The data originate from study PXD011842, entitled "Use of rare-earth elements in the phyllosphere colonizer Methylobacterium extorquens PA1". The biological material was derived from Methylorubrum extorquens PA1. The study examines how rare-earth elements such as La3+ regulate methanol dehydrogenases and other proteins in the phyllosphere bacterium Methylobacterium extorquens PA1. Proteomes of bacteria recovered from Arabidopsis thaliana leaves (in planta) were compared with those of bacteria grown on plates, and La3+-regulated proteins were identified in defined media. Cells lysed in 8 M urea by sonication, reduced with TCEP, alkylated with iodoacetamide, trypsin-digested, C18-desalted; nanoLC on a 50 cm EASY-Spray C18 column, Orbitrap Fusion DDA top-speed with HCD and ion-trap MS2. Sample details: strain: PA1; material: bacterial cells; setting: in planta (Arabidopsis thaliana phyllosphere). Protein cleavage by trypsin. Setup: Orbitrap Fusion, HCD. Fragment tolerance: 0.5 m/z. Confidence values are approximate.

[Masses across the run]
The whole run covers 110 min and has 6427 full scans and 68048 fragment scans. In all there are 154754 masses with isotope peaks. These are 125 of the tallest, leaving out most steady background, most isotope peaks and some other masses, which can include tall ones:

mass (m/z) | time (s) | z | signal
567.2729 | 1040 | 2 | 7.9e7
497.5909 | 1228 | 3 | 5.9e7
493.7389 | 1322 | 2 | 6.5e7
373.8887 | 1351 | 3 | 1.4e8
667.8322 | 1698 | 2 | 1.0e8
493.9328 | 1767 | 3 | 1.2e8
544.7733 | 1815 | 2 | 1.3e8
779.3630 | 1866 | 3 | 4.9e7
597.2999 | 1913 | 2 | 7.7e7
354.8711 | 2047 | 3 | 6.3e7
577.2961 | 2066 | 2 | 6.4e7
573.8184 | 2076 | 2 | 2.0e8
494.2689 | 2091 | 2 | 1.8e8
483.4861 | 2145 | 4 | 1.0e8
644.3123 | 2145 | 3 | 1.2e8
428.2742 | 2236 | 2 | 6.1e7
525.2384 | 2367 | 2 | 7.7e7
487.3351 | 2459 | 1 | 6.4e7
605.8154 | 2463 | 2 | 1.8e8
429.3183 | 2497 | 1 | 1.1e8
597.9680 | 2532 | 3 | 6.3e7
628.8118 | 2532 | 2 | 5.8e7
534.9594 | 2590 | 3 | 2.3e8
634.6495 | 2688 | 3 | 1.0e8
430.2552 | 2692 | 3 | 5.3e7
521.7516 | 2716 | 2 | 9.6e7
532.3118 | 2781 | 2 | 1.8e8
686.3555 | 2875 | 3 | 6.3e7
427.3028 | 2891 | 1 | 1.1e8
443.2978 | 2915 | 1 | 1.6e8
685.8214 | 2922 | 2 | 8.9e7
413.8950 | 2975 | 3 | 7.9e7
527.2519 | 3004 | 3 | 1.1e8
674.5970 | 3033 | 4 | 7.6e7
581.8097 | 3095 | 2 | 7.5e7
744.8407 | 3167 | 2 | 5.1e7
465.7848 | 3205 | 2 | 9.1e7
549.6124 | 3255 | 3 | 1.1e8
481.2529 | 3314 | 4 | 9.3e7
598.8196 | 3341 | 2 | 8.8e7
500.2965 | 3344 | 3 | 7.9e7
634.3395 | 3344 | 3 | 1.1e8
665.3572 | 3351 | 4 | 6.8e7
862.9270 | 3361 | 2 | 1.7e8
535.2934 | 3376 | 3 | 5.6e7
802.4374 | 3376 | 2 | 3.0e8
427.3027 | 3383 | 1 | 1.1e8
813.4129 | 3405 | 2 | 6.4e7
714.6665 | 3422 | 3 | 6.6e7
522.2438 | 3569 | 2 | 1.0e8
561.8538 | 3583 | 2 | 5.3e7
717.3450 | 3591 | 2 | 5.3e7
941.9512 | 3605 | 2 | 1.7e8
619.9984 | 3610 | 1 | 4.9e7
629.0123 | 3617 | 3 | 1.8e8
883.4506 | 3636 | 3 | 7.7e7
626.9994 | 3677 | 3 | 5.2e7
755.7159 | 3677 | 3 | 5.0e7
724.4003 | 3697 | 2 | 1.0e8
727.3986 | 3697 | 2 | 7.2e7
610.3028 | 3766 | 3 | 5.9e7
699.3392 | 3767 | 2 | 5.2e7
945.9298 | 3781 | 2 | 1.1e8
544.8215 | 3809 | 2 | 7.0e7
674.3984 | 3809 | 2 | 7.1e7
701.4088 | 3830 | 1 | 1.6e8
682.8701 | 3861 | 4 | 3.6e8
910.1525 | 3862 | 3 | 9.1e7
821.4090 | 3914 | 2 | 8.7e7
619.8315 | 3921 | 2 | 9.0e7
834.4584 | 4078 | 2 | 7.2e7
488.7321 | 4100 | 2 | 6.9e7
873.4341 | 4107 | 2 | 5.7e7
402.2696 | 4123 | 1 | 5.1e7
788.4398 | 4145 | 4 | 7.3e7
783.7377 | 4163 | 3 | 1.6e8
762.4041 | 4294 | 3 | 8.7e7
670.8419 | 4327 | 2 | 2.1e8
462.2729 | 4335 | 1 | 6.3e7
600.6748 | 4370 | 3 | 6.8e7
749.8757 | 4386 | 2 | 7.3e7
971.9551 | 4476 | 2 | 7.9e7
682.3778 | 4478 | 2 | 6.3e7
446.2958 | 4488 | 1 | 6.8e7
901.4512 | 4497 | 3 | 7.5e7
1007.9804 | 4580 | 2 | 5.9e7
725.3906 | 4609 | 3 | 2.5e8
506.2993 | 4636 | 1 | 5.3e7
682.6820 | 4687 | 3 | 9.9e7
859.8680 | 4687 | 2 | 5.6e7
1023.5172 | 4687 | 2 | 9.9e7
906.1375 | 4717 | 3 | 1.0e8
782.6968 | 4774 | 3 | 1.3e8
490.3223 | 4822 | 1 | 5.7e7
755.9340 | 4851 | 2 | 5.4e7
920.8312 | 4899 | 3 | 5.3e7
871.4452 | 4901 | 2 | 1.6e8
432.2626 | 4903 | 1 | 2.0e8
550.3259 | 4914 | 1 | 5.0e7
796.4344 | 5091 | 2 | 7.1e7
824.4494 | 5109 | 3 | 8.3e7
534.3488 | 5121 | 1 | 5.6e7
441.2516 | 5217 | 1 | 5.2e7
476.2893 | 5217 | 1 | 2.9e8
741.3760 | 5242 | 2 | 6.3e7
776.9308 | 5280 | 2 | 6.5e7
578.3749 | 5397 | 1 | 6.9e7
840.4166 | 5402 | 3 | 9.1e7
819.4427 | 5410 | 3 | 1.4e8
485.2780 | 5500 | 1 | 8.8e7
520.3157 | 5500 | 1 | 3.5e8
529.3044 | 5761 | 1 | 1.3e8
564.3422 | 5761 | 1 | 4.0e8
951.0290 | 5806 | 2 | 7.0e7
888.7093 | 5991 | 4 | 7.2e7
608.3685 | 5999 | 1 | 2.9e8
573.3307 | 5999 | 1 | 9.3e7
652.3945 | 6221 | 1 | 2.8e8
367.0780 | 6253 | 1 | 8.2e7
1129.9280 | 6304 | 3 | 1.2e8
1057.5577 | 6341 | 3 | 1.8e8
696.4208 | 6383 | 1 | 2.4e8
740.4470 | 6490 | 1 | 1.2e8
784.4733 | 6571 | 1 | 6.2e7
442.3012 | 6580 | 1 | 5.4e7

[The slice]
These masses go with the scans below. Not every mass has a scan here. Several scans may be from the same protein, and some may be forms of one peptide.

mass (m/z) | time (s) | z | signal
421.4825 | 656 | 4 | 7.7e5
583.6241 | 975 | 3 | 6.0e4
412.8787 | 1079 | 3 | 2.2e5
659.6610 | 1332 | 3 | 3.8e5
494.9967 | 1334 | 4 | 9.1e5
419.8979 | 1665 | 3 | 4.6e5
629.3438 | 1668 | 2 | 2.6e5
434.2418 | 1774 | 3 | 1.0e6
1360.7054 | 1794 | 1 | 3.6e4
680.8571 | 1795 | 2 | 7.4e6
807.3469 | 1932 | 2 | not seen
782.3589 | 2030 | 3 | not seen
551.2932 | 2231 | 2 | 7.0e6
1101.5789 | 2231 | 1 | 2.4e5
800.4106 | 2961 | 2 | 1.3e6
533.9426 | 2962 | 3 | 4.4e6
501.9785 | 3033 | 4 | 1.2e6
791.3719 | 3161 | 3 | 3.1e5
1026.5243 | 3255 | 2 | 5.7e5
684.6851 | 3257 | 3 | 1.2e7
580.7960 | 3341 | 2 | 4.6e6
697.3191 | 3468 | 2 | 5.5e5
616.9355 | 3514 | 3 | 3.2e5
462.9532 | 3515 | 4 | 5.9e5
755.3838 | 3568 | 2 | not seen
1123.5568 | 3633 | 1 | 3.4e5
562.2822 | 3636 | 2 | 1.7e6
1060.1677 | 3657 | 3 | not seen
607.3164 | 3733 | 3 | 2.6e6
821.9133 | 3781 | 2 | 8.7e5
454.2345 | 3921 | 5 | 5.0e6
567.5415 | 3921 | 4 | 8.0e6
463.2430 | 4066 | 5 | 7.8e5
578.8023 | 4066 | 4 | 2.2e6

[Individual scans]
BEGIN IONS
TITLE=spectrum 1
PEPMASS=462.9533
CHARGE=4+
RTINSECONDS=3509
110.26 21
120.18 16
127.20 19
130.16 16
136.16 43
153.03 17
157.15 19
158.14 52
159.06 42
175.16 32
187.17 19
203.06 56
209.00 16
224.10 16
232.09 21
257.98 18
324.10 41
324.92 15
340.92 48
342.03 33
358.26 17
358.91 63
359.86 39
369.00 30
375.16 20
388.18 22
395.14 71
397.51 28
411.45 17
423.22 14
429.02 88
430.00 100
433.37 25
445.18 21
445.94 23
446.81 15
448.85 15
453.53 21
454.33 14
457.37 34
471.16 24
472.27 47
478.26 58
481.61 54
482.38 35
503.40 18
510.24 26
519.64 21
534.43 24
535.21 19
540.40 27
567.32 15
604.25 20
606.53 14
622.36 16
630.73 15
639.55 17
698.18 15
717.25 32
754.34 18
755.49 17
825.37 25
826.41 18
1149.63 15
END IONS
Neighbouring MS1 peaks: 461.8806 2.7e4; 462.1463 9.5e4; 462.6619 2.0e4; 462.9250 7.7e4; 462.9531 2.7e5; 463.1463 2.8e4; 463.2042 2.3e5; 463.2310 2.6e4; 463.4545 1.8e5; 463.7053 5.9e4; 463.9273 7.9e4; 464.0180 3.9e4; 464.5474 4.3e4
Peptide call: MVWHFWHADEDYGR [0.99]
From: Catalase (katA, A0A1S1NVM4, Methylorubrum extorquens)
Labelled peaks: 110.26 imm(H) | 120.18 imm(F) | 136.16 imm(Y) | 157.15 y_1-H2O | 175.16 y_1 | 203.06 a_2 | 232.09 y_2 | 395.14 y_3 | 478.26 y_11+++ | 481.61 y_8++ | 510.24 y_4 | 622.36 y_5-NH3 | 717.25 y_11++ | 754.34 y_6 | 825.37 y_7

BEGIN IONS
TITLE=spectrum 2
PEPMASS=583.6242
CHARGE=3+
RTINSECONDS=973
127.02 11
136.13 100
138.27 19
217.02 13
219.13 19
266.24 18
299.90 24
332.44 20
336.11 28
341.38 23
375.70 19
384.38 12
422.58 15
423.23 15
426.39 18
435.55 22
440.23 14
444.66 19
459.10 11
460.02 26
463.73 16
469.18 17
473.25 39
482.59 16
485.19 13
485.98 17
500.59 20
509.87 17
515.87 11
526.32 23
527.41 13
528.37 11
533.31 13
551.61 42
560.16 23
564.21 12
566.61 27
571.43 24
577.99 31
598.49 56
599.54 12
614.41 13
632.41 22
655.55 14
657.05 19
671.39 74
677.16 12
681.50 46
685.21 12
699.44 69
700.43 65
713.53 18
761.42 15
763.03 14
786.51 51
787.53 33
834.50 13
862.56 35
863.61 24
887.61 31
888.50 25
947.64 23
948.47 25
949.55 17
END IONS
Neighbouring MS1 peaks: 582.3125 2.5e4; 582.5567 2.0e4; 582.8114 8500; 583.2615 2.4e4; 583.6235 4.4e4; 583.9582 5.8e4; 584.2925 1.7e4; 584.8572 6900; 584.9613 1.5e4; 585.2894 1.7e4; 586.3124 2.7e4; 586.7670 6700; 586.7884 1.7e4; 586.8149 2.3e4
Peptide call: RLQAETYTDGSTAAHK [0.99]
From: Catalase (katA, A0A1S1NVM4, Methylorubrum extorquens)
Labelled peaks: 136.13 imm(Y) | 266.24 y_2-H2O | 299.90 b_5++ | 426.39 y_4 | 482.59 b_8++ | 527.41 y_5 | 577.99 p-H2O+++ | 598.49 b_5 | 599.54 b_5 isotope | 614.41 y_6 | 671.39 y_7 | 681.50 b_6-H2O | 699.44 b_6 | 786.51 y_8 | 787.53 y_8 isotope | 862.56 b_7 | 863.61 b_7 isotope | 887.61 y_9

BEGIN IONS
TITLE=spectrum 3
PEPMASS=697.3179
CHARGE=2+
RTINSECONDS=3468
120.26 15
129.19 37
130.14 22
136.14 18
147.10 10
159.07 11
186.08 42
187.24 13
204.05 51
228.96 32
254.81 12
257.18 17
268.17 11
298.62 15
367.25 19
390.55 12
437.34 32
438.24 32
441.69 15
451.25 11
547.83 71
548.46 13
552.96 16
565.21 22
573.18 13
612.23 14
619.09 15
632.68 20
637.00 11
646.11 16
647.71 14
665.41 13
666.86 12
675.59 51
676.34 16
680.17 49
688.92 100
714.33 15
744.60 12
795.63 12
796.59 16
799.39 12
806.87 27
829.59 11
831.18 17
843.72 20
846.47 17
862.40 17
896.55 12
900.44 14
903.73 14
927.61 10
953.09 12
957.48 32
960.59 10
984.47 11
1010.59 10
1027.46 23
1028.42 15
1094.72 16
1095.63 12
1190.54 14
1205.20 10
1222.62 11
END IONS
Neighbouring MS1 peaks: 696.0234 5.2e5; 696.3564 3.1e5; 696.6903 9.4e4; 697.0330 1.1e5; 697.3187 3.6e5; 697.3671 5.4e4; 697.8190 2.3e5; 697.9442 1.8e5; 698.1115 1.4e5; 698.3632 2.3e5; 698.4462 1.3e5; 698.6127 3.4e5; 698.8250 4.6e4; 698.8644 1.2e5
Peptide call: (+43.01)-GAGAHGWFEAYGK [0.80]
From: Catalase (katA, A0A1S1NVM4, Methylorubrum extorquens), if the peptide is right
Labelled peaks: 120.26 imm(F) | 129.19 y_1-H2O | 136.14 imm(Y) | 147.10 y_1 | 159.07 imm(W) | 186.08 y_2-H2O | 204.05 y_2 | 228.96 b_3 | 367.25 y_3 | 437.34 b_5 | 438.24 y_4 | 547.83 y_9++ | 680.17 b_7 | 714.33 y_6 | 900.44 y_7 | 957.48 y_8 | 1027.46 b_10 | 1028.42 b_10 isotope | 1094.72 y_9 | 1095.63 y_9 isotope | 1190.54 b_11 | 1222.62 y_11

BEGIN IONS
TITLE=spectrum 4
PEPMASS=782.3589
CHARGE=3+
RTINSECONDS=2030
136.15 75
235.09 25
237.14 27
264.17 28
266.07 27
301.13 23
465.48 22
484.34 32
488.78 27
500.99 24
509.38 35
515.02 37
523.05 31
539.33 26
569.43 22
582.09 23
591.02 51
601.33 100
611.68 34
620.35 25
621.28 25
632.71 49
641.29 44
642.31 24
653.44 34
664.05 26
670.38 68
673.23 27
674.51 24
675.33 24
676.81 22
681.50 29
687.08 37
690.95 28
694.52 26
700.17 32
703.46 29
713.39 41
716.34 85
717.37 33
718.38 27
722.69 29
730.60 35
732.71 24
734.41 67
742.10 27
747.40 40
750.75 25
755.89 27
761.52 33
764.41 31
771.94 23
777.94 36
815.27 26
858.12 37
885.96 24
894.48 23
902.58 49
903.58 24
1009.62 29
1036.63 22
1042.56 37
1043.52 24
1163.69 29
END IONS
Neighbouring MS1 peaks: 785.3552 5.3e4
Peptide call: VYSNQRDGQMTYSVDGTGPNR [0.90]
From: Catalase (katA, A0A1S1NVM4, Methylorubrum extorquens)
Labelled peaks: 136.15 imm(Y) | 235.09 a_2 | 301.13 y_6++ | 601.33 y_6 | 713.39 y_13++ | 716.34 y_7 | 717.37 y_7 isotope | 722.69 b_12++ | 742.10 y_14++ | 815.27 y_8 or b_14++ | 902.58 y_9 | 903.58 y_9 isotope

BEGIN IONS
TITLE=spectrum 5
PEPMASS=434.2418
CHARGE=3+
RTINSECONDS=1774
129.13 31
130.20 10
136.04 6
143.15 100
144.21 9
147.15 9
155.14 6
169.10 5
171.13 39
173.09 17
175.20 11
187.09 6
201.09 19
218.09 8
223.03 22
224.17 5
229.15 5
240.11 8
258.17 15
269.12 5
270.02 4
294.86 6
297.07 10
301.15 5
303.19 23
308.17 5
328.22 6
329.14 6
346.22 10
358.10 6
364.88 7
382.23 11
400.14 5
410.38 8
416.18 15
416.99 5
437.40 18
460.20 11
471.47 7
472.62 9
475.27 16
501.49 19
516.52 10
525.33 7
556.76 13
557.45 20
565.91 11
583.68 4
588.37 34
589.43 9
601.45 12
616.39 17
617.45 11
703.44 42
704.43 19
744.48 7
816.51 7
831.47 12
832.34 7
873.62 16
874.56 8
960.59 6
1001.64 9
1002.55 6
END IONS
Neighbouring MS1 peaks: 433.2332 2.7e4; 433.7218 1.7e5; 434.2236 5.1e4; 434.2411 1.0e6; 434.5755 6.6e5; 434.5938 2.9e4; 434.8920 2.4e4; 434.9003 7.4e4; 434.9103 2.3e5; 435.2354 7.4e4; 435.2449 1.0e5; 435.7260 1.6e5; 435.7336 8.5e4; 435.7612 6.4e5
Peptide call: VAEGAGIDLEKAK [0.99]
From: Catalase (katA, A0A1S1NVM4, Methylorubrum extorquens)
Labelled peaks: 129.13 y_1-H2O | 143.15 a_2 | 147.15 y_1 | 171.13 b_2 | 201.09 y_2-NH3 | 218.09 y_2 | 294.86 y_5++ | 328.22 y_3-H2O | 346.22 y_3 | 437.40 y_8++ | 475.27 y_4 | 501.49 y_10++ | 565.91 y_11++ | 588.37 y_5 | 589.43 y_5 isotope | 601.45 y_12++ | 703.44 y_6 | 704.43 y_6 isotope | 816.51 y_7 | 873.62 y_8 | 874.56 y_8 isotope | 1001.64 y_10 | 1002.55 y_10 isotope

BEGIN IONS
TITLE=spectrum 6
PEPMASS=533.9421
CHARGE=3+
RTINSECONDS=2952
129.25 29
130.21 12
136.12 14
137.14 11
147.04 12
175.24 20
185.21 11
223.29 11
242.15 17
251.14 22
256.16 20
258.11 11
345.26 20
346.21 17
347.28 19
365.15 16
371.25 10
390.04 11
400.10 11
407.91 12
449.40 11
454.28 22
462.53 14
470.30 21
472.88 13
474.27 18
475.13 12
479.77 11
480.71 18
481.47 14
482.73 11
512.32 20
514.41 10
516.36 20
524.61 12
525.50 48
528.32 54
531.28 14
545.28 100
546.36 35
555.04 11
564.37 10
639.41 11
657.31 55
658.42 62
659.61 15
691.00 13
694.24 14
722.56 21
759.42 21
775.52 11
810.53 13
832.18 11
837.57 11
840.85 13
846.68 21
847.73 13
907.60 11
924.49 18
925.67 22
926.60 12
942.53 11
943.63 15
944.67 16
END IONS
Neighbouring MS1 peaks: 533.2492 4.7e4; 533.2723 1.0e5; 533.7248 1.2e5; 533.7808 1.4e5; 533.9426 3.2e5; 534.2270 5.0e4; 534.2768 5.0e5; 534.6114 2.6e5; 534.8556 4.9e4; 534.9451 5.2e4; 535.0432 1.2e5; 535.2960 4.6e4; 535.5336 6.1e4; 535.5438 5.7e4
Peptide call: HINYEPSTLAEGLR [0.99]
From: Catalase (katA, A0A1S1NVM4, Methylorubrum extorquens)
Labelled peaks: 136.12 imm(Y) | 175.24 y_1 | 251.14 b_2 | 345.26 y_3 | 365.15 b_3 | 474.27 y_4 | 528.32 b_4 or b_9++ | 545.28 y_5 | 546.36 y_5 isotope | 657.31 b_5 | 658.42 y_6 | 659.61 y_6 isotope | 759.42 y_7 | 924.49 b_8-H2O | 942.53 b_8 | 943.63 y_9

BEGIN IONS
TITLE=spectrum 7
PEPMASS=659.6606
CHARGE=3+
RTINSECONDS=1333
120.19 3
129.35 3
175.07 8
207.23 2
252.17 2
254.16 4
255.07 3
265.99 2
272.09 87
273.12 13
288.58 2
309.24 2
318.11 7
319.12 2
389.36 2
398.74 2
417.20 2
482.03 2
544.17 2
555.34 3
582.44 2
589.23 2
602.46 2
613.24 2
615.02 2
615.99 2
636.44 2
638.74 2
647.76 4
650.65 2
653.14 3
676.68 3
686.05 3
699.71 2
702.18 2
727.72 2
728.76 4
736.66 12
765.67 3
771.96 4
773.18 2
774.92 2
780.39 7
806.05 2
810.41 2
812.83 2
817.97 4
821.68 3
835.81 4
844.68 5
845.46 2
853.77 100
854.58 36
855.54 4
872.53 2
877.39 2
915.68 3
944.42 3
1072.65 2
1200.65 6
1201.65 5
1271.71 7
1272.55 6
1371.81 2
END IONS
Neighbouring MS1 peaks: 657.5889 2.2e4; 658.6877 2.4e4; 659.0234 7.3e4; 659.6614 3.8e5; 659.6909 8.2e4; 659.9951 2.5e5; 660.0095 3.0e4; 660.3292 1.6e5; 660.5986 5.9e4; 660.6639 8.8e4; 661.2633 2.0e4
Peptide call: FSTVAGAKESPETERDPR [0.99]
From: Catalase (katA, A0A1S1NVM4, Methylorubrum extorquens)
Labelled peaks: 175.07 y_1 | 254.16 y_2-H2O | 272.09 y_2 | 318.11 b_3-H2O | 736.66 y_13++ | 771.96 y_14++ | 821.68 y_15++ | 853.77 b_16++ | 915.68 y_17++

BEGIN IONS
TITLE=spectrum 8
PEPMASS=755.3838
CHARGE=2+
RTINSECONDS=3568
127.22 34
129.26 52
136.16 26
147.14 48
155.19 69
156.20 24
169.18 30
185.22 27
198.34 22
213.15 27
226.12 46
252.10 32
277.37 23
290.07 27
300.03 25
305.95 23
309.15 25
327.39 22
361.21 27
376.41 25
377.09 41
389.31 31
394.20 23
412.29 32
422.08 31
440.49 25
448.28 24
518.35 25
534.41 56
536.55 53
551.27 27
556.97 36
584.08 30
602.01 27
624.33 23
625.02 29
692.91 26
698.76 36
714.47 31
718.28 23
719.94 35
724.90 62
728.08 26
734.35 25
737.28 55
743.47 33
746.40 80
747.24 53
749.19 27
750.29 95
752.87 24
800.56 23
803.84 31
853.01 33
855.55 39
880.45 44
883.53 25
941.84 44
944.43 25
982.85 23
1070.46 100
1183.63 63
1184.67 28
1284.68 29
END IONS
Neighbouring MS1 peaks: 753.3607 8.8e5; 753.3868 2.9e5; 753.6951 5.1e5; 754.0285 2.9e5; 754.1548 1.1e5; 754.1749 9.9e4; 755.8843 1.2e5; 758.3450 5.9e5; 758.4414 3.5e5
Peptide call: GPATLENYQFIEK [0.99]
From: Catalase (katA, A0A1S1NVM4, Methylorubrum extorquens)
Labelled peaks: 127.22 a_2 | 129.26 y_1-H2O | 136.16 imm(Y) | 147.14 y_1 | 155.19 b_2 | 198.34 a_3 | 226.12 b_3 | 309.15 b_4-H2O | 327.39 b_4 | 389.31 y_3 | 440.49 b_5 | 518.35 y_4-H2O | 536.55 y_4 | 551.27 b_6-H2O | 746.40 p-H2O++ | 1070.46 y_8 | 1183.63 y_9 | 1184.67 y_9 isotope | 1284.68 y_10

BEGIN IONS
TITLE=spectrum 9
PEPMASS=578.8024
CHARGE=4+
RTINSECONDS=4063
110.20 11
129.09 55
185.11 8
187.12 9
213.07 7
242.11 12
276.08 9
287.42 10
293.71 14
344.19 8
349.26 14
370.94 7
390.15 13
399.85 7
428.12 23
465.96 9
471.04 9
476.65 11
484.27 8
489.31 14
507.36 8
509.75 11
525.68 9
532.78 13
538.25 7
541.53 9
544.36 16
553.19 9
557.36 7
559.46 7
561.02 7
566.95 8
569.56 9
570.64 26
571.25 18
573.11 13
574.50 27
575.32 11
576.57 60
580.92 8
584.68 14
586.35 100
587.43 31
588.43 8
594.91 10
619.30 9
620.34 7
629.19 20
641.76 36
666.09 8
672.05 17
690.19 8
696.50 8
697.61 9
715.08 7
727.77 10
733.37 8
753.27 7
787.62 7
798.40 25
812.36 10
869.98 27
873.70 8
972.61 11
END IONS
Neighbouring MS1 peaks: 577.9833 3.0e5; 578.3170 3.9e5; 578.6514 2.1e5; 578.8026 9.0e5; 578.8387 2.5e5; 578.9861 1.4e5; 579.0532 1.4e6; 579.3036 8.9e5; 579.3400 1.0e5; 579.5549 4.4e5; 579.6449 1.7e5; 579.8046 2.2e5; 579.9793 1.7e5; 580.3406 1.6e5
Peptide call: DAIKFPDMIHAFKPDPVTNR [0.99]
From: Catalase (katA, A0A1S1NVM4, Methylorubrum extorquens)
Labelled peaks: 110.20 imm(H) | 187.12 b_2 | 293.71 y_5++ | 390.15 y_3 | 399.85 y_7++ | 428.12 b_4 or y_11+++ | 489.31 y_4 | 557.36 b_5-H2O | 573.11 y_10++ | 576.57 b_15+++ | 584.68 b_10++ | 586.35 y_5 | 587.43 y_5 isotope | 629.19 y_16+++ | 641.76 y_11++ or b_17+++ | 733.37 y_19+++ | 798.40 y_7

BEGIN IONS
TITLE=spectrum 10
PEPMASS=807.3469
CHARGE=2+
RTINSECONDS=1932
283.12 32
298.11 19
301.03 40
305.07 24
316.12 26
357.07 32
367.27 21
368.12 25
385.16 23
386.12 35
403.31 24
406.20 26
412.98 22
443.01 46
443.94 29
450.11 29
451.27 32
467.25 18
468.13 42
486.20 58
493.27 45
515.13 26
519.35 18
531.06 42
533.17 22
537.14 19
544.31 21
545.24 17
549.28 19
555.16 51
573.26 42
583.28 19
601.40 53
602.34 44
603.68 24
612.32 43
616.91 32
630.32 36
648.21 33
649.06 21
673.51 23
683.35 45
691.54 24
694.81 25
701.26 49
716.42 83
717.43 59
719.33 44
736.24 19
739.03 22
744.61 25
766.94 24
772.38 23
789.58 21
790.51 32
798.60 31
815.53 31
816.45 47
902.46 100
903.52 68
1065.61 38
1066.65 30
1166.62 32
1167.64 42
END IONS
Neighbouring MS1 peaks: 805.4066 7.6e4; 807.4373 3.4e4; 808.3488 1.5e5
Compared with scan 4, this peptide measures about 731.38 Da lighter. Shared peaks include that scan's y_6, y_7 and y_9.
Peptide call: DGQM(+15.99)TYSVDGTGPNR [0.99]
From: Catalase (katA, A0A1S1NVM4, Methylorubrum extorquens)
Labelled peaks: 283.12 b_3-H2O | 301.03 b_3 | 368.12 y_3-H2O | 386.12 y_3 | 544.31 y_5 | 549.28 b_5 | 583.28 y_6-H2O | 601.40 y_6 | 716.42 y_7 | 798.60 p-H2O++ | 815.53 y_8 | 902.46 y_9 | 903.52 y_9 isotope | 1065.61 y_10 | 1066.65 y_10 isotope | 1166.62 y_11

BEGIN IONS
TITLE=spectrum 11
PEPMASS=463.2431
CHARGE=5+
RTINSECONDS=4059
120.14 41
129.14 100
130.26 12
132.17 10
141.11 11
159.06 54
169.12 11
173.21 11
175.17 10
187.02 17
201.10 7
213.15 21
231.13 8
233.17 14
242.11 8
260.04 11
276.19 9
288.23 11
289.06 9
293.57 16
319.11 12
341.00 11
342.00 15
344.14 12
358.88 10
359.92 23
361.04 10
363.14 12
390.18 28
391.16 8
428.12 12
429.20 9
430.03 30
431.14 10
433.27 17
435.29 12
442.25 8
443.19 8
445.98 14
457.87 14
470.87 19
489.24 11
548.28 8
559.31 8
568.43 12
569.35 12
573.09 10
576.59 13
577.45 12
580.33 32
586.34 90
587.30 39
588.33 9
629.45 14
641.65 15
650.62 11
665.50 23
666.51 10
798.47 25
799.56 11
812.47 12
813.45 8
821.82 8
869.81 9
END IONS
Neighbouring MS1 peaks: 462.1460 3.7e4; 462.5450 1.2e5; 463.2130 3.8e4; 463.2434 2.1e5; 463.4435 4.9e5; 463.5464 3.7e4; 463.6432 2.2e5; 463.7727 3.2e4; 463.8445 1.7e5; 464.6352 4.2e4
Same neutral mass as scan 9, in a different charge state and at about the same time. Recurring here: scan 9's b_2, y_3, y_4, y_5, y_7 and y_10++.
Peptide call: DAIKFPDMIHAFKPDPVTNR [0.99]
From: Catalase (katA, A0A1S1NVM4, Methylorubrum extorquens)
Labelled peaks: 120.14 imm(F) | 159.06 a_2 | 169.12 b_2-H2O | 175.17 y_1 | 187.02 b_2 | 288.23 b_5++ | 390.18 y_3 | 391.16 y_3 isotope | 428.12 b_4 or y_11+++ | 489.24 y_4 | 573.09 y_10++ | 580.33 y_15+++ | 586.34 y_5 | 587.30 y_5 isotope | 798.47 y_7 | 799.56 y_7 isotope | 869.81 y_15++

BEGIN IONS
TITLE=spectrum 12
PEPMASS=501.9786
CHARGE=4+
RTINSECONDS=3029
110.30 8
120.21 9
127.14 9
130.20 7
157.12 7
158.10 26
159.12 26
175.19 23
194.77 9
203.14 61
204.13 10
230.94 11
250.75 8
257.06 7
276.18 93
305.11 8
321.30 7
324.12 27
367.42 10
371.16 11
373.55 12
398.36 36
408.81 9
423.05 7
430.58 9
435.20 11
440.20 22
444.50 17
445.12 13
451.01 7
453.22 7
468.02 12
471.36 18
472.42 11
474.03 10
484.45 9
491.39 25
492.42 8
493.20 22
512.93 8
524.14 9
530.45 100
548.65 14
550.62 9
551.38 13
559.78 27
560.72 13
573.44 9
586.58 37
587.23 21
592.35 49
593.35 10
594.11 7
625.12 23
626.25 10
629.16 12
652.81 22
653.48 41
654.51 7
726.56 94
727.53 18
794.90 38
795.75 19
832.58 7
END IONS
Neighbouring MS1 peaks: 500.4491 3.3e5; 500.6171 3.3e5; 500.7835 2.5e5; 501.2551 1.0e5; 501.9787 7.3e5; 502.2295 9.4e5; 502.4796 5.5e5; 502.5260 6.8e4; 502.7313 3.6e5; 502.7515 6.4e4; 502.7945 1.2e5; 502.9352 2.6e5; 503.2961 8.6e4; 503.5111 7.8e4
Compared with scan 1, the neutral mass is about 156.10 Da heavier. Shared peaks include that scan's y_1. Moved by the same mass, divided by the ion's charge: that scan's y_3 to 551.38 (y_4 here), y_8++ to 559.78 (y_9++ here), y_11++ to 794.90 (y_12++ here), y_11+++ to 530.45 (y_12+++ here).
Peptide call: MVWHFWHADEDYGRR [0.99]
From: Catalase (katA, A0A1S1NVM4, Methylorubrum extorquens)
Labelled peaks: 110.30 imm(H) | 120.21 imm(F) | 157.12 y_1-H2O | 158.10 y_1-NH3 | 159.12 imm(W) | 175.19 y_1 | 194.77 y_3++ | 203.14 a_2 | 276.18 y_4++ | 398.36 y_6++ | 444.50 b_6++ | 491.39 y_8++ | 512.93 b_7++ | 530.45 y_12+++ | 548.65 b_8++ | 551.38 y_4 | 559.78 y_9++ | 592.35 y_13+++ | 652.81 y_10++ | 726.56 y_11++ | 794.90 y_12++

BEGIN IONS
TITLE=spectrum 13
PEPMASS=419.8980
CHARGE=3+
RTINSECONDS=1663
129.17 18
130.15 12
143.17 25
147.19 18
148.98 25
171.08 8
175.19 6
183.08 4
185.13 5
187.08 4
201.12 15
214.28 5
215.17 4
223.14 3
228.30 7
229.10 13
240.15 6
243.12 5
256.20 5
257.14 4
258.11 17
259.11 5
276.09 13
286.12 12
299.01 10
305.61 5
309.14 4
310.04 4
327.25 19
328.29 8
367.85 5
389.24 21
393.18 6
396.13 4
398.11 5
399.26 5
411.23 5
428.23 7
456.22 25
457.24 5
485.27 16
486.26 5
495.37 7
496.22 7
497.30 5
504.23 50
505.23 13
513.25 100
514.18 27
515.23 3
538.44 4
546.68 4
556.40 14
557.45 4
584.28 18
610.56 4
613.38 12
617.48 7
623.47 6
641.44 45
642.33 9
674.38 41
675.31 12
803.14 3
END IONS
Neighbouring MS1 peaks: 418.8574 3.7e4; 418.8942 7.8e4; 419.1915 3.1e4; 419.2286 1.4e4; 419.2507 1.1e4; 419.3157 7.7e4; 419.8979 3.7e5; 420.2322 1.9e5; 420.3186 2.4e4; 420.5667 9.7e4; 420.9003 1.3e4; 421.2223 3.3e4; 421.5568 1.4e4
Peptide call: RVAEGAGIDLEK [0.99]
From: Catalase (katA, A0A1S1NVM4, Methylorubrum extorquens)
Labelled peaks: 147.19 y_1 | 229.10 b_4++ | 256.20 b_2 | 258.11 y_2-H2O | 276.09 y_2 | 327.25 b_3 | 389.24 y_3 | 456.22 b_4 | 485.27 a_5 | 496.22 b_5-NH3 | 504.23 y_4 | 505.23 y_4 isotope | 513.25 b_5 | 514.18 b_5 isotope | 556.40 b_11++ | 584.28 b_6 | 617.48 y_5 | 641.44 b_7 | 642.33 b_7 isotope | 674.38 y_6 | 675.31 y_6 isotope

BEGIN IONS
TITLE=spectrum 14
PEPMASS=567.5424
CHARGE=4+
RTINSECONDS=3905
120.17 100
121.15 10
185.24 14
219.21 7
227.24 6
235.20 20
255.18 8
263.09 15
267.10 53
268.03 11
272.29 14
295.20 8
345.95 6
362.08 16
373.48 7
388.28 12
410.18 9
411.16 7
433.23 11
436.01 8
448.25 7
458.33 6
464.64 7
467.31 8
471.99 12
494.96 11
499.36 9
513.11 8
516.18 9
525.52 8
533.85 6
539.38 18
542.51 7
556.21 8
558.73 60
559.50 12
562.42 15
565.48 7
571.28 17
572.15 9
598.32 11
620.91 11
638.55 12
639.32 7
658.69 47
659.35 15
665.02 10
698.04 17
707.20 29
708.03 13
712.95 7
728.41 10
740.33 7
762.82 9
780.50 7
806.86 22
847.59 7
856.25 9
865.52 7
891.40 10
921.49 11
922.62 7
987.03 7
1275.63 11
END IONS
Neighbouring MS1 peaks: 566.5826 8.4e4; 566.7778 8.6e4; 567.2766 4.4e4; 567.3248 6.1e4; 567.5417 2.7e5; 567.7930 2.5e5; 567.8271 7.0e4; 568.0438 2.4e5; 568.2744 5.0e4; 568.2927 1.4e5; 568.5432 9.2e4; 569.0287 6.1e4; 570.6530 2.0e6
Peptide call: FFDFVAQHPEAIHMVTHLK [0.99]
From: Catalase (katA, A0A1S1NVM4, Methylorubrum extorquens)
Labelled peaks: 120.17 imm(F) | 267.10 a_2 | 295.20 b_2 | 410.18 b_3 | 433.23 y_7++ | 471.99 y_12+++ | 525.52 y_9++ | 539.38 b_4-H2O | 571.28 y_15+++ | 638.55 y_11++ | 658.69 y_17+++ | 698.04 y_12-H2O++ | 707.20 y_12++ | 728.41 y_6 | 806.86 y_14++ | 856.25 y_15++ | 865.52 y_7 | 987.03 y_17++ | 1275.63 y_11

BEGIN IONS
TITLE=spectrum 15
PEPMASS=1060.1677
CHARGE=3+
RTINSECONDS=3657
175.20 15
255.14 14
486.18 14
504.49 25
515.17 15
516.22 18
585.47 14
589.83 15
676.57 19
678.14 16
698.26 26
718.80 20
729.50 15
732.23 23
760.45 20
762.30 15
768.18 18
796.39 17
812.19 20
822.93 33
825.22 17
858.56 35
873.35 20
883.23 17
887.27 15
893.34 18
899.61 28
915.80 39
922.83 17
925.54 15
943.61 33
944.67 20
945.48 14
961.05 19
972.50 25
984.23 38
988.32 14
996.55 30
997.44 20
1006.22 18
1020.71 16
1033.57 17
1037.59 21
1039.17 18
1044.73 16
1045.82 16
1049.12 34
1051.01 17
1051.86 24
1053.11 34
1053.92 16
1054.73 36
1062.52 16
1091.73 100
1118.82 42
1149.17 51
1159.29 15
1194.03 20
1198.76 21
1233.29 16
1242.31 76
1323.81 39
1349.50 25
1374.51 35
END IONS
Peptide call: DGQMTYSVDGTGPNRHINYEPSTLAEGLR [0.99]
From: Catalase (katA, A0A1S1NVM4, Methylorubrum extorquens)
Labelled peaks: 175.20 y_1 | 515.17 b_5-H2O | 516.22 b_5-NH3 | 732.23 y_13++ | 915.80 b_17++ | 925.54 y_9-H2O | 943.61 y_9 | 944.67 y_9 isotope | 972.50 b_18++ | 984.23 y_17++ | 1091.73 y_20++ | 1118.82 b_20++ | 1149.17 y_21++ | 1198.76 y_22++ | 1233.29 y_23-H2O++ | 1242.31 y_23++ | 1323.81 y_24++ | 1349.50 y_12 | 1374.51 y_25++

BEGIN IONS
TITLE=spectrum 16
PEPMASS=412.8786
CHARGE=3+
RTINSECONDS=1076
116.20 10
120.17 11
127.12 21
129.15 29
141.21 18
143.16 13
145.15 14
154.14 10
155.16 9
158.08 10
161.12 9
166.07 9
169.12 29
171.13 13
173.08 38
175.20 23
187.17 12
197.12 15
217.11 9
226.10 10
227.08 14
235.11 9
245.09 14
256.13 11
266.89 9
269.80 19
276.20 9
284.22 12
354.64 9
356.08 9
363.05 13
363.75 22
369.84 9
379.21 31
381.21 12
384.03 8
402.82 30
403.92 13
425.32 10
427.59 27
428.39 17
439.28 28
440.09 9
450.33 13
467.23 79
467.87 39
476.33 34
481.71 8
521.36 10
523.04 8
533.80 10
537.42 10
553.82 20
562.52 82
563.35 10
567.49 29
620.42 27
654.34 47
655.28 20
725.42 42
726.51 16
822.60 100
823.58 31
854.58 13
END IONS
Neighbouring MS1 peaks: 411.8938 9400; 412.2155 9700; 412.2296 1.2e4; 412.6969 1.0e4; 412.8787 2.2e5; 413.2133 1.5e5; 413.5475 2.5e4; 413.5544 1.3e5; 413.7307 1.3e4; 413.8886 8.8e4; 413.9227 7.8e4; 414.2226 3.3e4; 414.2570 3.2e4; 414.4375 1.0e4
Peptide call: IGDEPASKYTR [0.99]
From: Catalase (katA, A0A1S1NVM4, Methylorubrum extorquens)
Labelled peaks: 143.16 a_2 | 171.13 b_2 | 175.20 y_1 | 276.20 y_2 | 439.28 y_3 | 440.09 y_3 isotope | 476.33 y_8++ | 533.80 y_9++ | 562.52 y_10++ | 567.49 y_4 | 654.34 y_5 | 655.28 y_5 isotope | 725.42 y_6 | 726.51 y_6 isotope | 822.60 y_7 | 823.58 y_7 isotope

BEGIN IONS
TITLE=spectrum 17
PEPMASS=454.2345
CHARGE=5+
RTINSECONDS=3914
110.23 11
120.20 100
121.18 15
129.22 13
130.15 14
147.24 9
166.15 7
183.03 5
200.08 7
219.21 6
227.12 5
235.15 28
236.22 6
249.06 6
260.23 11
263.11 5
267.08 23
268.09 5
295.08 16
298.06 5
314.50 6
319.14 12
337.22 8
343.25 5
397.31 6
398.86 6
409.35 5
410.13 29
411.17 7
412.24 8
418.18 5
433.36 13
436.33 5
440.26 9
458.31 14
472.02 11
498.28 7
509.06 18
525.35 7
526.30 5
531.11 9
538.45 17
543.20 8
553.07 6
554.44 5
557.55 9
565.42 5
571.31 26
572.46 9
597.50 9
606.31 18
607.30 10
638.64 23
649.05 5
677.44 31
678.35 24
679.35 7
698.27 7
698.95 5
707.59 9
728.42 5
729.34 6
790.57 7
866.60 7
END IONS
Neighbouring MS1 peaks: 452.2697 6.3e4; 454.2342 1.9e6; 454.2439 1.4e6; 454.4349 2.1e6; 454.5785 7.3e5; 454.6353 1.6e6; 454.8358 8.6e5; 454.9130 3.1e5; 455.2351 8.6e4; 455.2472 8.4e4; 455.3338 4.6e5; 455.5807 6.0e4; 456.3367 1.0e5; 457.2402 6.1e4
Same neutral mass as scan 14, at another charge and at about the same time. Shared peaks include that scan's b_2, b_3, y_6, y_7++, y_9++, y_11++ and y_15+++.
Peptide call: FFDFVAQHPEAIHMVTHLK [0.99]
From: Catalase (katA, A0A1S1NVM4, Methylorubrum extorquens)
Labelled peaks: 110.23 imm(H) | 120.20 imm(F) | 129.22 y_1-H2O | 130.15 y_1-NH3 | 147.24 y_1 | 260.23 y_2 | 267.08 a_2 | 295.08 b_2 | 397.31 y_3 | 410.13 b_3 | 411.17 b_3 isotope | 433.36 y_7++ | 498.28 y_4 | 525.35 y_9++ | 571.31 y_15+++ | 597.50 y_5 | 638.64 y_11++ | 728.42 y_6

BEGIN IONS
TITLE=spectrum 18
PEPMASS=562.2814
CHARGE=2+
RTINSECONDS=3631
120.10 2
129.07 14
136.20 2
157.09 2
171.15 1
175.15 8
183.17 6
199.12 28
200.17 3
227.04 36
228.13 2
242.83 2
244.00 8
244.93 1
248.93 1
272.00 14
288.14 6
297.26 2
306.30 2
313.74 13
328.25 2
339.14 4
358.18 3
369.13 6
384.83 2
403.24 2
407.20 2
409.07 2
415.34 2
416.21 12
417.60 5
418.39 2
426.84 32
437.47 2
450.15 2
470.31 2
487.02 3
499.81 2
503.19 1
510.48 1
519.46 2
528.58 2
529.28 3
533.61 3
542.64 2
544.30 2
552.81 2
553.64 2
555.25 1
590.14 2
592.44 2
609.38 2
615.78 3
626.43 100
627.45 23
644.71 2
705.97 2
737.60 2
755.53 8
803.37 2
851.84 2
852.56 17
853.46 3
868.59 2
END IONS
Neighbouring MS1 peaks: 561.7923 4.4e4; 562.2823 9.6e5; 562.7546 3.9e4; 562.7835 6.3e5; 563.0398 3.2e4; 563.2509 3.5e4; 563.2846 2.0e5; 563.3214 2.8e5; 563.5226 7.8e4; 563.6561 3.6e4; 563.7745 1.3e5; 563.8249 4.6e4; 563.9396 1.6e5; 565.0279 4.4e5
Peptide call: (-17.03)-QC(+57.02)PEPIQLR [0.99]
From: Catalase (katA, A0A1S1NVM4, Methylorubrum extorquens)
Labelled peaks: 175.15 y_1 | 244.00 a_2 | 272.00 b_2 | 288.14 y_2 | 313.74 y_5++ | 369.13 b_3 | 416.21 y_3 | 426.84 y_7++ | 529.28 y_4 | 626.43 y_5 | 627.45 y_5 isotope | 755.53 y_6 | 852.56 y_7 | 853.46 y_7 isotope

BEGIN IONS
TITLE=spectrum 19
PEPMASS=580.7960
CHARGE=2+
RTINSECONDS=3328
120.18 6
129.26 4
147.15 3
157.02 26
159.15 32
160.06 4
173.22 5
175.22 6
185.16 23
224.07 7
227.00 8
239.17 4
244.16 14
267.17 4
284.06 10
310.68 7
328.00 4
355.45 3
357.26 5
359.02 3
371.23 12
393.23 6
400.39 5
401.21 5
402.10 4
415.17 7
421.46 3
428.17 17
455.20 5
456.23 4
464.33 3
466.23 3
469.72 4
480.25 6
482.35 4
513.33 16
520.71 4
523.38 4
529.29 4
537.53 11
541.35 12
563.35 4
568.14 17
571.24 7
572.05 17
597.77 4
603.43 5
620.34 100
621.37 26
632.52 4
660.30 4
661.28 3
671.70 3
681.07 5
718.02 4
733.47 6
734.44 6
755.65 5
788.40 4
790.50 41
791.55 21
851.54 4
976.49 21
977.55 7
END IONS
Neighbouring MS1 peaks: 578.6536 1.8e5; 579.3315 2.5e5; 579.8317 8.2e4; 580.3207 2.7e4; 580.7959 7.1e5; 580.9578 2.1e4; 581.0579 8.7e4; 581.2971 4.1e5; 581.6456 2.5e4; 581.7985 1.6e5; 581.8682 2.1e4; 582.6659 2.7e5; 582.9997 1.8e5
Peptide call: SPWGIPANYR [0.99]
From: Catalase (katA, A0A1S1NVM4, Methylorubrum extorquens)
Labelled peaks: 157.02 a_2 or y_1-H2O | 159.15 imm(W) | 175.22 y_1 | 185.16 b_2 | 371.23 b_3 | 428.17 b_4 | 513.33 a_5 | 537.53 y_9++ | 541.35 b_5 | 572.05 p-H2O++ | 603.43 y_5-NH3 | 620.34 y_5 | 621.37 y_5 isotope | 733.47 y_6 | 790.50 y_7 | 791.55 y_7 isotope | 976.49 y_8 | 977.55 y_8 isotope

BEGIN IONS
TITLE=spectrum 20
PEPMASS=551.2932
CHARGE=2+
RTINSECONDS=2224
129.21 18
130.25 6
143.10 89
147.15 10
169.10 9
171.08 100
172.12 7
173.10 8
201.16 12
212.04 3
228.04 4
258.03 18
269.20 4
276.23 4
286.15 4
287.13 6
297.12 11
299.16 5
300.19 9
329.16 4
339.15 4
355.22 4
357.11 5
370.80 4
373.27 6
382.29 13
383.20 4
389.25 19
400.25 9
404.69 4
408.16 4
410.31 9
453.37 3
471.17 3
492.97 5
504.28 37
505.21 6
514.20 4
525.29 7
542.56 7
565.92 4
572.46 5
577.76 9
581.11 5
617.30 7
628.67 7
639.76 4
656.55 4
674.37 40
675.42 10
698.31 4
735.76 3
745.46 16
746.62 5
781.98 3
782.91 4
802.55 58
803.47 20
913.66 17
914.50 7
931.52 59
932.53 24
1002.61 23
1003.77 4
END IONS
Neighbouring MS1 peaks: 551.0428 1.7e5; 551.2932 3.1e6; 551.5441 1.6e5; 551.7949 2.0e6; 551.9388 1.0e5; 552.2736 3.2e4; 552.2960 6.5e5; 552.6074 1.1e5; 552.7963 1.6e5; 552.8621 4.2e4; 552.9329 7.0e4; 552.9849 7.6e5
Compared with scan 13, the neutral mass is about 156.10 Da lighter. The peaks in common include scan 13's y_1, y_2, y_3, y_4, y_5 and y_6. Moved by the same mass: scan 13's b_3 to 171.08 (b_2 here), b_4 to 300.19 (b_3 here).
Peptide call: VAEGAGIDLEK [0.99]
From: Catalase (katA, A0A1S1NVM4, Methylorubrum extorquens)
Labelled peaks: 129.21 y_1-H2O | 143.10 a_2 | 147.15 y_1 | 171.08 b_2 | 276.23 y_2 | 300.19 b_3 | 339.15 b_4-H2O | 373.27 y_7++ | 389.25 y_3 | 400.25 a_5 | 410.31 b_5-H2O | 504.28 y_4 | 505.21 y_4 isotope | 617.30 y_5 | 674.37 y_6 | 675.42 y_6 isotope | 745.46 y_7 | 746.62 y_7 isotope | 802.55 y_8 | 803.47 y_8 isotope | 931.52 y_9 | 932.53 y_9 isotope | 1002.61 y_10 | 1003.77 y_10 isotope

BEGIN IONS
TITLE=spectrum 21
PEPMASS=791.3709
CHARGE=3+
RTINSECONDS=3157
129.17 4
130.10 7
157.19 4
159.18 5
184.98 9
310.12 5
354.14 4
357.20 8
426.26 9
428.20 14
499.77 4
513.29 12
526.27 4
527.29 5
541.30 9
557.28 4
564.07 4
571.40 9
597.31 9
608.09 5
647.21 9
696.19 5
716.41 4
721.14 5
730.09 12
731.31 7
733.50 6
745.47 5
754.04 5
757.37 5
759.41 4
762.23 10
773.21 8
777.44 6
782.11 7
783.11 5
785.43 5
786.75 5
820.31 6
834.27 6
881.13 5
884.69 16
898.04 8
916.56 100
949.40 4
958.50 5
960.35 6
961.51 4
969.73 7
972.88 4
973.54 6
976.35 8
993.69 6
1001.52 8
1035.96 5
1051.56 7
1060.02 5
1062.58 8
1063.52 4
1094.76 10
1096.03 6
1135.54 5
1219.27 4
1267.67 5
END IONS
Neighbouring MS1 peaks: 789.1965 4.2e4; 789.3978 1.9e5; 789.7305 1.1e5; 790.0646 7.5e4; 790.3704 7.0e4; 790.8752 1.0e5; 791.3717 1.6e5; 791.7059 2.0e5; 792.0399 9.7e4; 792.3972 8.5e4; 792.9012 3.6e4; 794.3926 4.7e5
Compared with scan 19, the neutral mass is about 1211.51 Da heavier. Shared peaks include that scan's b_2, b_4 and b_5.
Peptide call: SPWGIPANYREM(+15.99)EGSGVNTYK [0.90]
From: Catalase (katA, A0A1S1NVM4, Methylorubrum extorquens)
Labelled peaks: 129.17 y_1-H2O | 130.10 y_1-NH3 | 157.19 a_2 | 159.18 imm(W) | 184.98 b_2 | 310.12 y_2 | 428.20 b_4 | 513.29 a_5 | 541.30 b_5 | 730.09 y_19+++ | 916.56 y_16++ | 1001.52 y_18++ | 1094.76 y_19++

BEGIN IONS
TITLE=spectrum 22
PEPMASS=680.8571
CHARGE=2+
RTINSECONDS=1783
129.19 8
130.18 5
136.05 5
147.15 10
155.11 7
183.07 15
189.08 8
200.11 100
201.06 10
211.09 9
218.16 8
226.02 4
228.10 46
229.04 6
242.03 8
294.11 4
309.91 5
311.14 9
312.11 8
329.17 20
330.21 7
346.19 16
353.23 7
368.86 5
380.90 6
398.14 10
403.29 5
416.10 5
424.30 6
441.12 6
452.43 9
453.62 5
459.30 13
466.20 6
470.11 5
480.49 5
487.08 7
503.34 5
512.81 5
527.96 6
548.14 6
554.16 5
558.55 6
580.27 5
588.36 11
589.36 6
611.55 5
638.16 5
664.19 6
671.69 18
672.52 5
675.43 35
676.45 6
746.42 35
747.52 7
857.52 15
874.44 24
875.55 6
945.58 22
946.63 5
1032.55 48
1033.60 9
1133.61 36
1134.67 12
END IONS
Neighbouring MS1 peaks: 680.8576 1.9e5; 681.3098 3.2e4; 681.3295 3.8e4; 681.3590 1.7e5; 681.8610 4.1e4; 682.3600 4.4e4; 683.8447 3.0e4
Peptide call: NLTSAQASEIQAK [0.99]
From: Catalase (katA, A0A1S1NVM4, Methylorubrum extorquens)
Labelled peaks: 129.19 y_1-H2O | 147.15 y_1 | 200.11 a_2 | 211.09 b_2-NH3 | 218.16 y_2 | 228.10 b_2 | 311.14 b_3-H2O | 329.17 b_3 | 346.19 y_3 | 398.14 b_4-H2O | 416.10 b_4 | 459.30 y_4 | 588.36 y_5 | 589.36 y_5 isotope | 671.69 p-H2O++ | 675.43 y_6 | 676.45 y_6 isotope | 746.42 y_7 | 747.52 y_7 isotope | 857.52 y_8-NH3 | 874.44 y_8 | 875.55 y_8 isotope | 945.58 y_9 | 946.63 y_9 isotope | 1032.55 y_10 | 1033.60 y_10 isotope | 1133.61 y_11 | 1134.67 y_11 isotope

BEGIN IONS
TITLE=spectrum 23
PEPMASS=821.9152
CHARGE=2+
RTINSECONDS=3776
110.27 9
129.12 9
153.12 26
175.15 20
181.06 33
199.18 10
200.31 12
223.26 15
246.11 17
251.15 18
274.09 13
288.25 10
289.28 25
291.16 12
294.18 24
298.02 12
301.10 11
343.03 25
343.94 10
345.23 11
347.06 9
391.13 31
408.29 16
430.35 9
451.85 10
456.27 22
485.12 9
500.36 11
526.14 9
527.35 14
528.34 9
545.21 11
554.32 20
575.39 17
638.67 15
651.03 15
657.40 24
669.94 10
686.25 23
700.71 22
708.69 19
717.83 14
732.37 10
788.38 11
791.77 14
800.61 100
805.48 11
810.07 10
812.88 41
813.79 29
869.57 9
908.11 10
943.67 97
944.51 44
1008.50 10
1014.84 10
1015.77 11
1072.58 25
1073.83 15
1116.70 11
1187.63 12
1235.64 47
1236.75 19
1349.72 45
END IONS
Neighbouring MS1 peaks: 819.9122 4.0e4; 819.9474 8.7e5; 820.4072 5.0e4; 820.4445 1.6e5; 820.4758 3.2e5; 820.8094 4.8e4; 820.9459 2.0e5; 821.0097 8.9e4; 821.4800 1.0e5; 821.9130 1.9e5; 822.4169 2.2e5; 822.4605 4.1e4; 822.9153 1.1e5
Against scan 6, this peptide measures about 43.01 Da heavier. The peaks in common include scan 6's y_1, y_3, y_5 and y_9. Shifted by that mass: scan 6's b_2 to 294.18, b_3 to 408.29.
Peptide call: (+43.01)-HINYEPSTLAEGLR [0.85]
From: Catalase (katA, A0A1S1NVM4, Methylorubrum extorquens)
Labelled peaks: 153.12 a_1 | 175.15 y_1 | 181.06 b_1 | 288.25 y_2 | 294.18 b_2 | 345.23 y_3 | 391.13 b_3-NH3 | 408.29 b_3 | 456.27 y_4-H2O | 527.35 y_5-H2O | 545.21 y_5 | 554.32 b_4-NH3 | 812.88 p-H2O++ | 943.67 y_9 | 944.51 y_9 isotope | 1072.58 y_10 | 1235.64 y_11 | 1236.75 y_11 isotope | 1349.72 y_12

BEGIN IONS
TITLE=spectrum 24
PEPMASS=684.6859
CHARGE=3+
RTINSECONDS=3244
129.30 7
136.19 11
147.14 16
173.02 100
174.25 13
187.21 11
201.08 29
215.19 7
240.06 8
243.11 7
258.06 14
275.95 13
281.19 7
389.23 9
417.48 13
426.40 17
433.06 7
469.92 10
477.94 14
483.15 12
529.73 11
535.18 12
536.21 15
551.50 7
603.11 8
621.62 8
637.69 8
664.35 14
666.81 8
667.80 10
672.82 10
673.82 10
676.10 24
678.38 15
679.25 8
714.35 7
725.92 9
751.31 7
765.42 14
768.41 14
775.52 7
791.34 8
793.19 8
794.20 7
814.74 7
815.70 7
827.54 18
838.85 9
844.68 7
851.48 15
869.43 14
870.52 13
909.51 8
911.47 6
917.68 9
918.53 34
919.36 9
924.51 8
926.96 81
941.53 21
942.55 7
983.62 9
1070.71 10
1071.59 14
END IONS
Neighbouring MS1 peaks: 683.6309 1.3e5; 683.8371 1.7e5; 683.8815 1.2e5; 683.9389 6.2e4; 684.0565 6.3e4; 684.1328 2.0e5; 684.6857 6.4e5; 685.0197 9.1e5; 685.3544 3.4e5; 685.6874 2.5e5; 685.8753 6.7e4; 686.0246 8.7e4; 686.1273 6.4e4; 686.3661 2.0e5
Relative to scan 8, the neutral mass is about 542.28 Da heavier. The peaks in common include scan 8's y_1, y_3, y_4 and y_8. Shifted by that mass: that scan's b_3 to 768.41 (b_8 here), b_4 to 869.43 (b_9 here).
Peptide call: TVGERGPATLENYQFIEK [0.99]
From: Catalase (katA, A0A1S1NVM4, Methylorubrum extorquens)
Labelled peaks: 136.19 imm(Y) | 147.14 y_1 | 173.02 a_2 | 201.08 b_2 | 240.06 b_3-H2O | 258.06 b_3 | 275.95 y_2 | 389.23 y_3 | 426.40 b_9-H2O++ | 536.21 y_4 | 664.35 y_5 | 678.38 y_11++ | 751.31 b_8-NH3 | 768.41 b_8 | 827.54 y_6 | 869.43 b_9 | 924.51 y_7-NH3 | 926.96 y_16++ | 941.53 y_7 | 942.55 y_7 isotope | 1070.71 y_8

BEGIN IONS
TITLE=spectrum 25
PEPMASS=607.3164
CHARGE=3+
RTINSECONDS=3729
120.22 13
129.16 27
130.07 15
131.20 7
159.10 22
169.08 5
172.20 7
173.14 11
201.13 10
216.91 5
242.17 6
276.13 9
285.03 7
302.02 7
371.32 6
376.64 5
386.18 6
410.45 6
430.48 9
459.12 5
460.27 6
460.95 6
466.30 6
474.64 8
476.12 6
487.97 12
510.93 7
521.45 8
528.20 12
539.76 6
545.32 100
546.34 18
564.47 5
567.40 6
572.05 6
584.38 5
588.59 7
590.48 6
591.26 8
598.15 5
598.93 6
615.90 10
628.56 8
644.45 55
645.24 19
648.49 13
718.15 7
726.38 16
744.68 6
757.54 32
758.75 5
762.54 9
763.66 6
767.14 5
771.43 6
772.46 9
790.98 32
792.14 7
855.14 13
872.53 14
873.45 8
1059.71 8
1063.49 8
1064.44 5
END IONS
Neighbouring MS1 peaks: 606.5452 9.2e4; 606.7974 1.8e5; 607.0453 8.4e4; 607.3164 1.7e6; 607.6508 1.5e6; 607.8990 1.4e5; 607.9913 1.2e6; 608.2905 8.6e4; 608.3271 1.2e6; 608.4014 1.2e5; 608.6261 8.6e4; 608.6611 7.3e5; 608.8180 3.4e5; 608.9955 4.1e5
Peptide call: FKTVDGNWDLVGNNLK [0.99]
From: Catalase (katA, A0A1S1NVM4, Methylorubrum extorquens)
Labelled peaks: 120.22 imm(F) | 129.16 y_1-H2O | 159.10 imm(W) | 276.13 b_2 | 474.64 b_8++ | 528.20 y_5-NH3 | 545.32 y_5 | 546.34 y_5 isotope | 591.26 b_5 | 644.45 y_6 | 648.49 b_6 | 757.54 y_7 | 762.54 b_7 | 872.53 y_8 | 873.45 y_8 isotope | 1063.49 b_9 | 1064.44 b_9 isotope

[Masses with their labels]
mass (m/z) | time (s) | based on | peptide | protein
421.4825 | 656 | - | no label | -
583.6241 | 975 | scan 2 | RLQAETYTDGSTAAHK | katA
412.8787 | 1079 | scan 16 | IGDEPASKYTR | katA
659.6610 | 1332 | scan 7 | FSTVAGAKESPETERDPR | katA
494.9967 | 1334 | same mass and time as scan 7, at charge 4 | FSTVAGAKESPETERDPR | katA
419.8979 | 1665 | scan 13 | RVAEGAGIDLEK | katA
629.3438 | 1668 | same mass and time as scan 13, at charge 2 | RVAEGAGIDLEK | katA
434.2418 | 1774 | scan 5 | VAEGAGIDLEKAK | katA
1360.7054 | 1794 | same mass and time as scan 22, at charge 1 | NLTSAQASEIQAK | katA
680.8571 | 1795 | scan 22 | NLTSAQASEIQAK | katA
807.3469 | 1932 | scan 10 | DGQM(+15.99)TYSVDGTGPNR | katA
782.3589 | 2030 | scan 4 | VYSNQRDGQMTYSVDGTGPNR | katA
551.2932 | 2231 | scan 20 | VAEGAGIDLEK | katA
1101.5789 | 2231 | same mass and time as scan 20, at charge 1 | VAEGAGIDLEK | katA
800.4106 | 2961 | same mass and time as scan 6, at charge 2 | HINYEPSTLAEGLR | katA
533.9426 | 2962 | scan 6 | HINYEPSTLAEGLR | katA
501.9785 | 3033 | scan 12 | MVWHFWHADEDYGRR | katA
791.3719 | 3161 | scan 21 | SPWGIPANYREM(+15.99)EGSGVNTYK | katA
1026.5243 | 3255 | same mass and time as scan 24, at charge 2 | TVGERGPATLENYQFIEK | katA
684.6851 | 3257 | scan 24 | TVGERGPATLENYQFIEK | katA
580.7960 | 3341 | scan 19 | SPWGIPANYR | katA
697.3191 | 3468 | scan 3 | (+43.01)-GAGAHGWFEAYGK (uncertain) | katA, if the peptide is right
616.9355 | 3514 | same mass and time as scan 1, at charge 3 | MVWHFWHADEDYGR | katA
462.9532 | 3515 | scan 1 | MVWHFWHADEDYGR | katA
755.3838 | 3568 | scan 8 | GPATLENYQFIEK | katA
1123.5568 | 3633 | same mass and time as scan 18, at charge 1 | (-17.03)-QC(+57.02)PEPIQLR | katA
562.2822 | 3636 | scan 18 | (-17.03)-QC(+57.02)PEPIQLR | katA
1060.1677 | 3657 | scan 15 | DGQMTYSVDGTGPNRHINYEPSTLAEGLR | katA
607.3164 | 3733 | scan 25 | FKTVDGNWDLVGNNLK | katA
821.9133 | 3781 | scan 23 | (+43.01)-HINYEPSTLAEGLR | katA
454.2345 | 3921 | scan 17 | FFDFVAQHPEAIHMVTHLK | katA
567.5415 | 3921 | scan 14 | FFDFVAQHPEAIHMVTHLK | katA
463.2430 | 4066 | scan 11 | DAIKFPDMIHAFKPDPVTNR | katA
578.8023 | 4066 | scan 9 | DAIKFPDMIHAFKPDPVTNR | katA

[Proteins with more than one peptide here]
- Scans 1, 2, 4, 5, 6, 7, 8, 9, 10, 11, 12, 13, 14, 15, 16, 17, 18, 19, 20, 21, 22, 23, 24 and 25: 21 peptides of Catalase (katA, A0A1S1NVM4, Methylorubrum extorquens). These scans cover residues 24-41, 72-82, 99-116, 122-137, 143-162, 168-207, 230-242, 370-404, 461-497 and 511-526 of its 530 residues. Scan 3 may belong here too.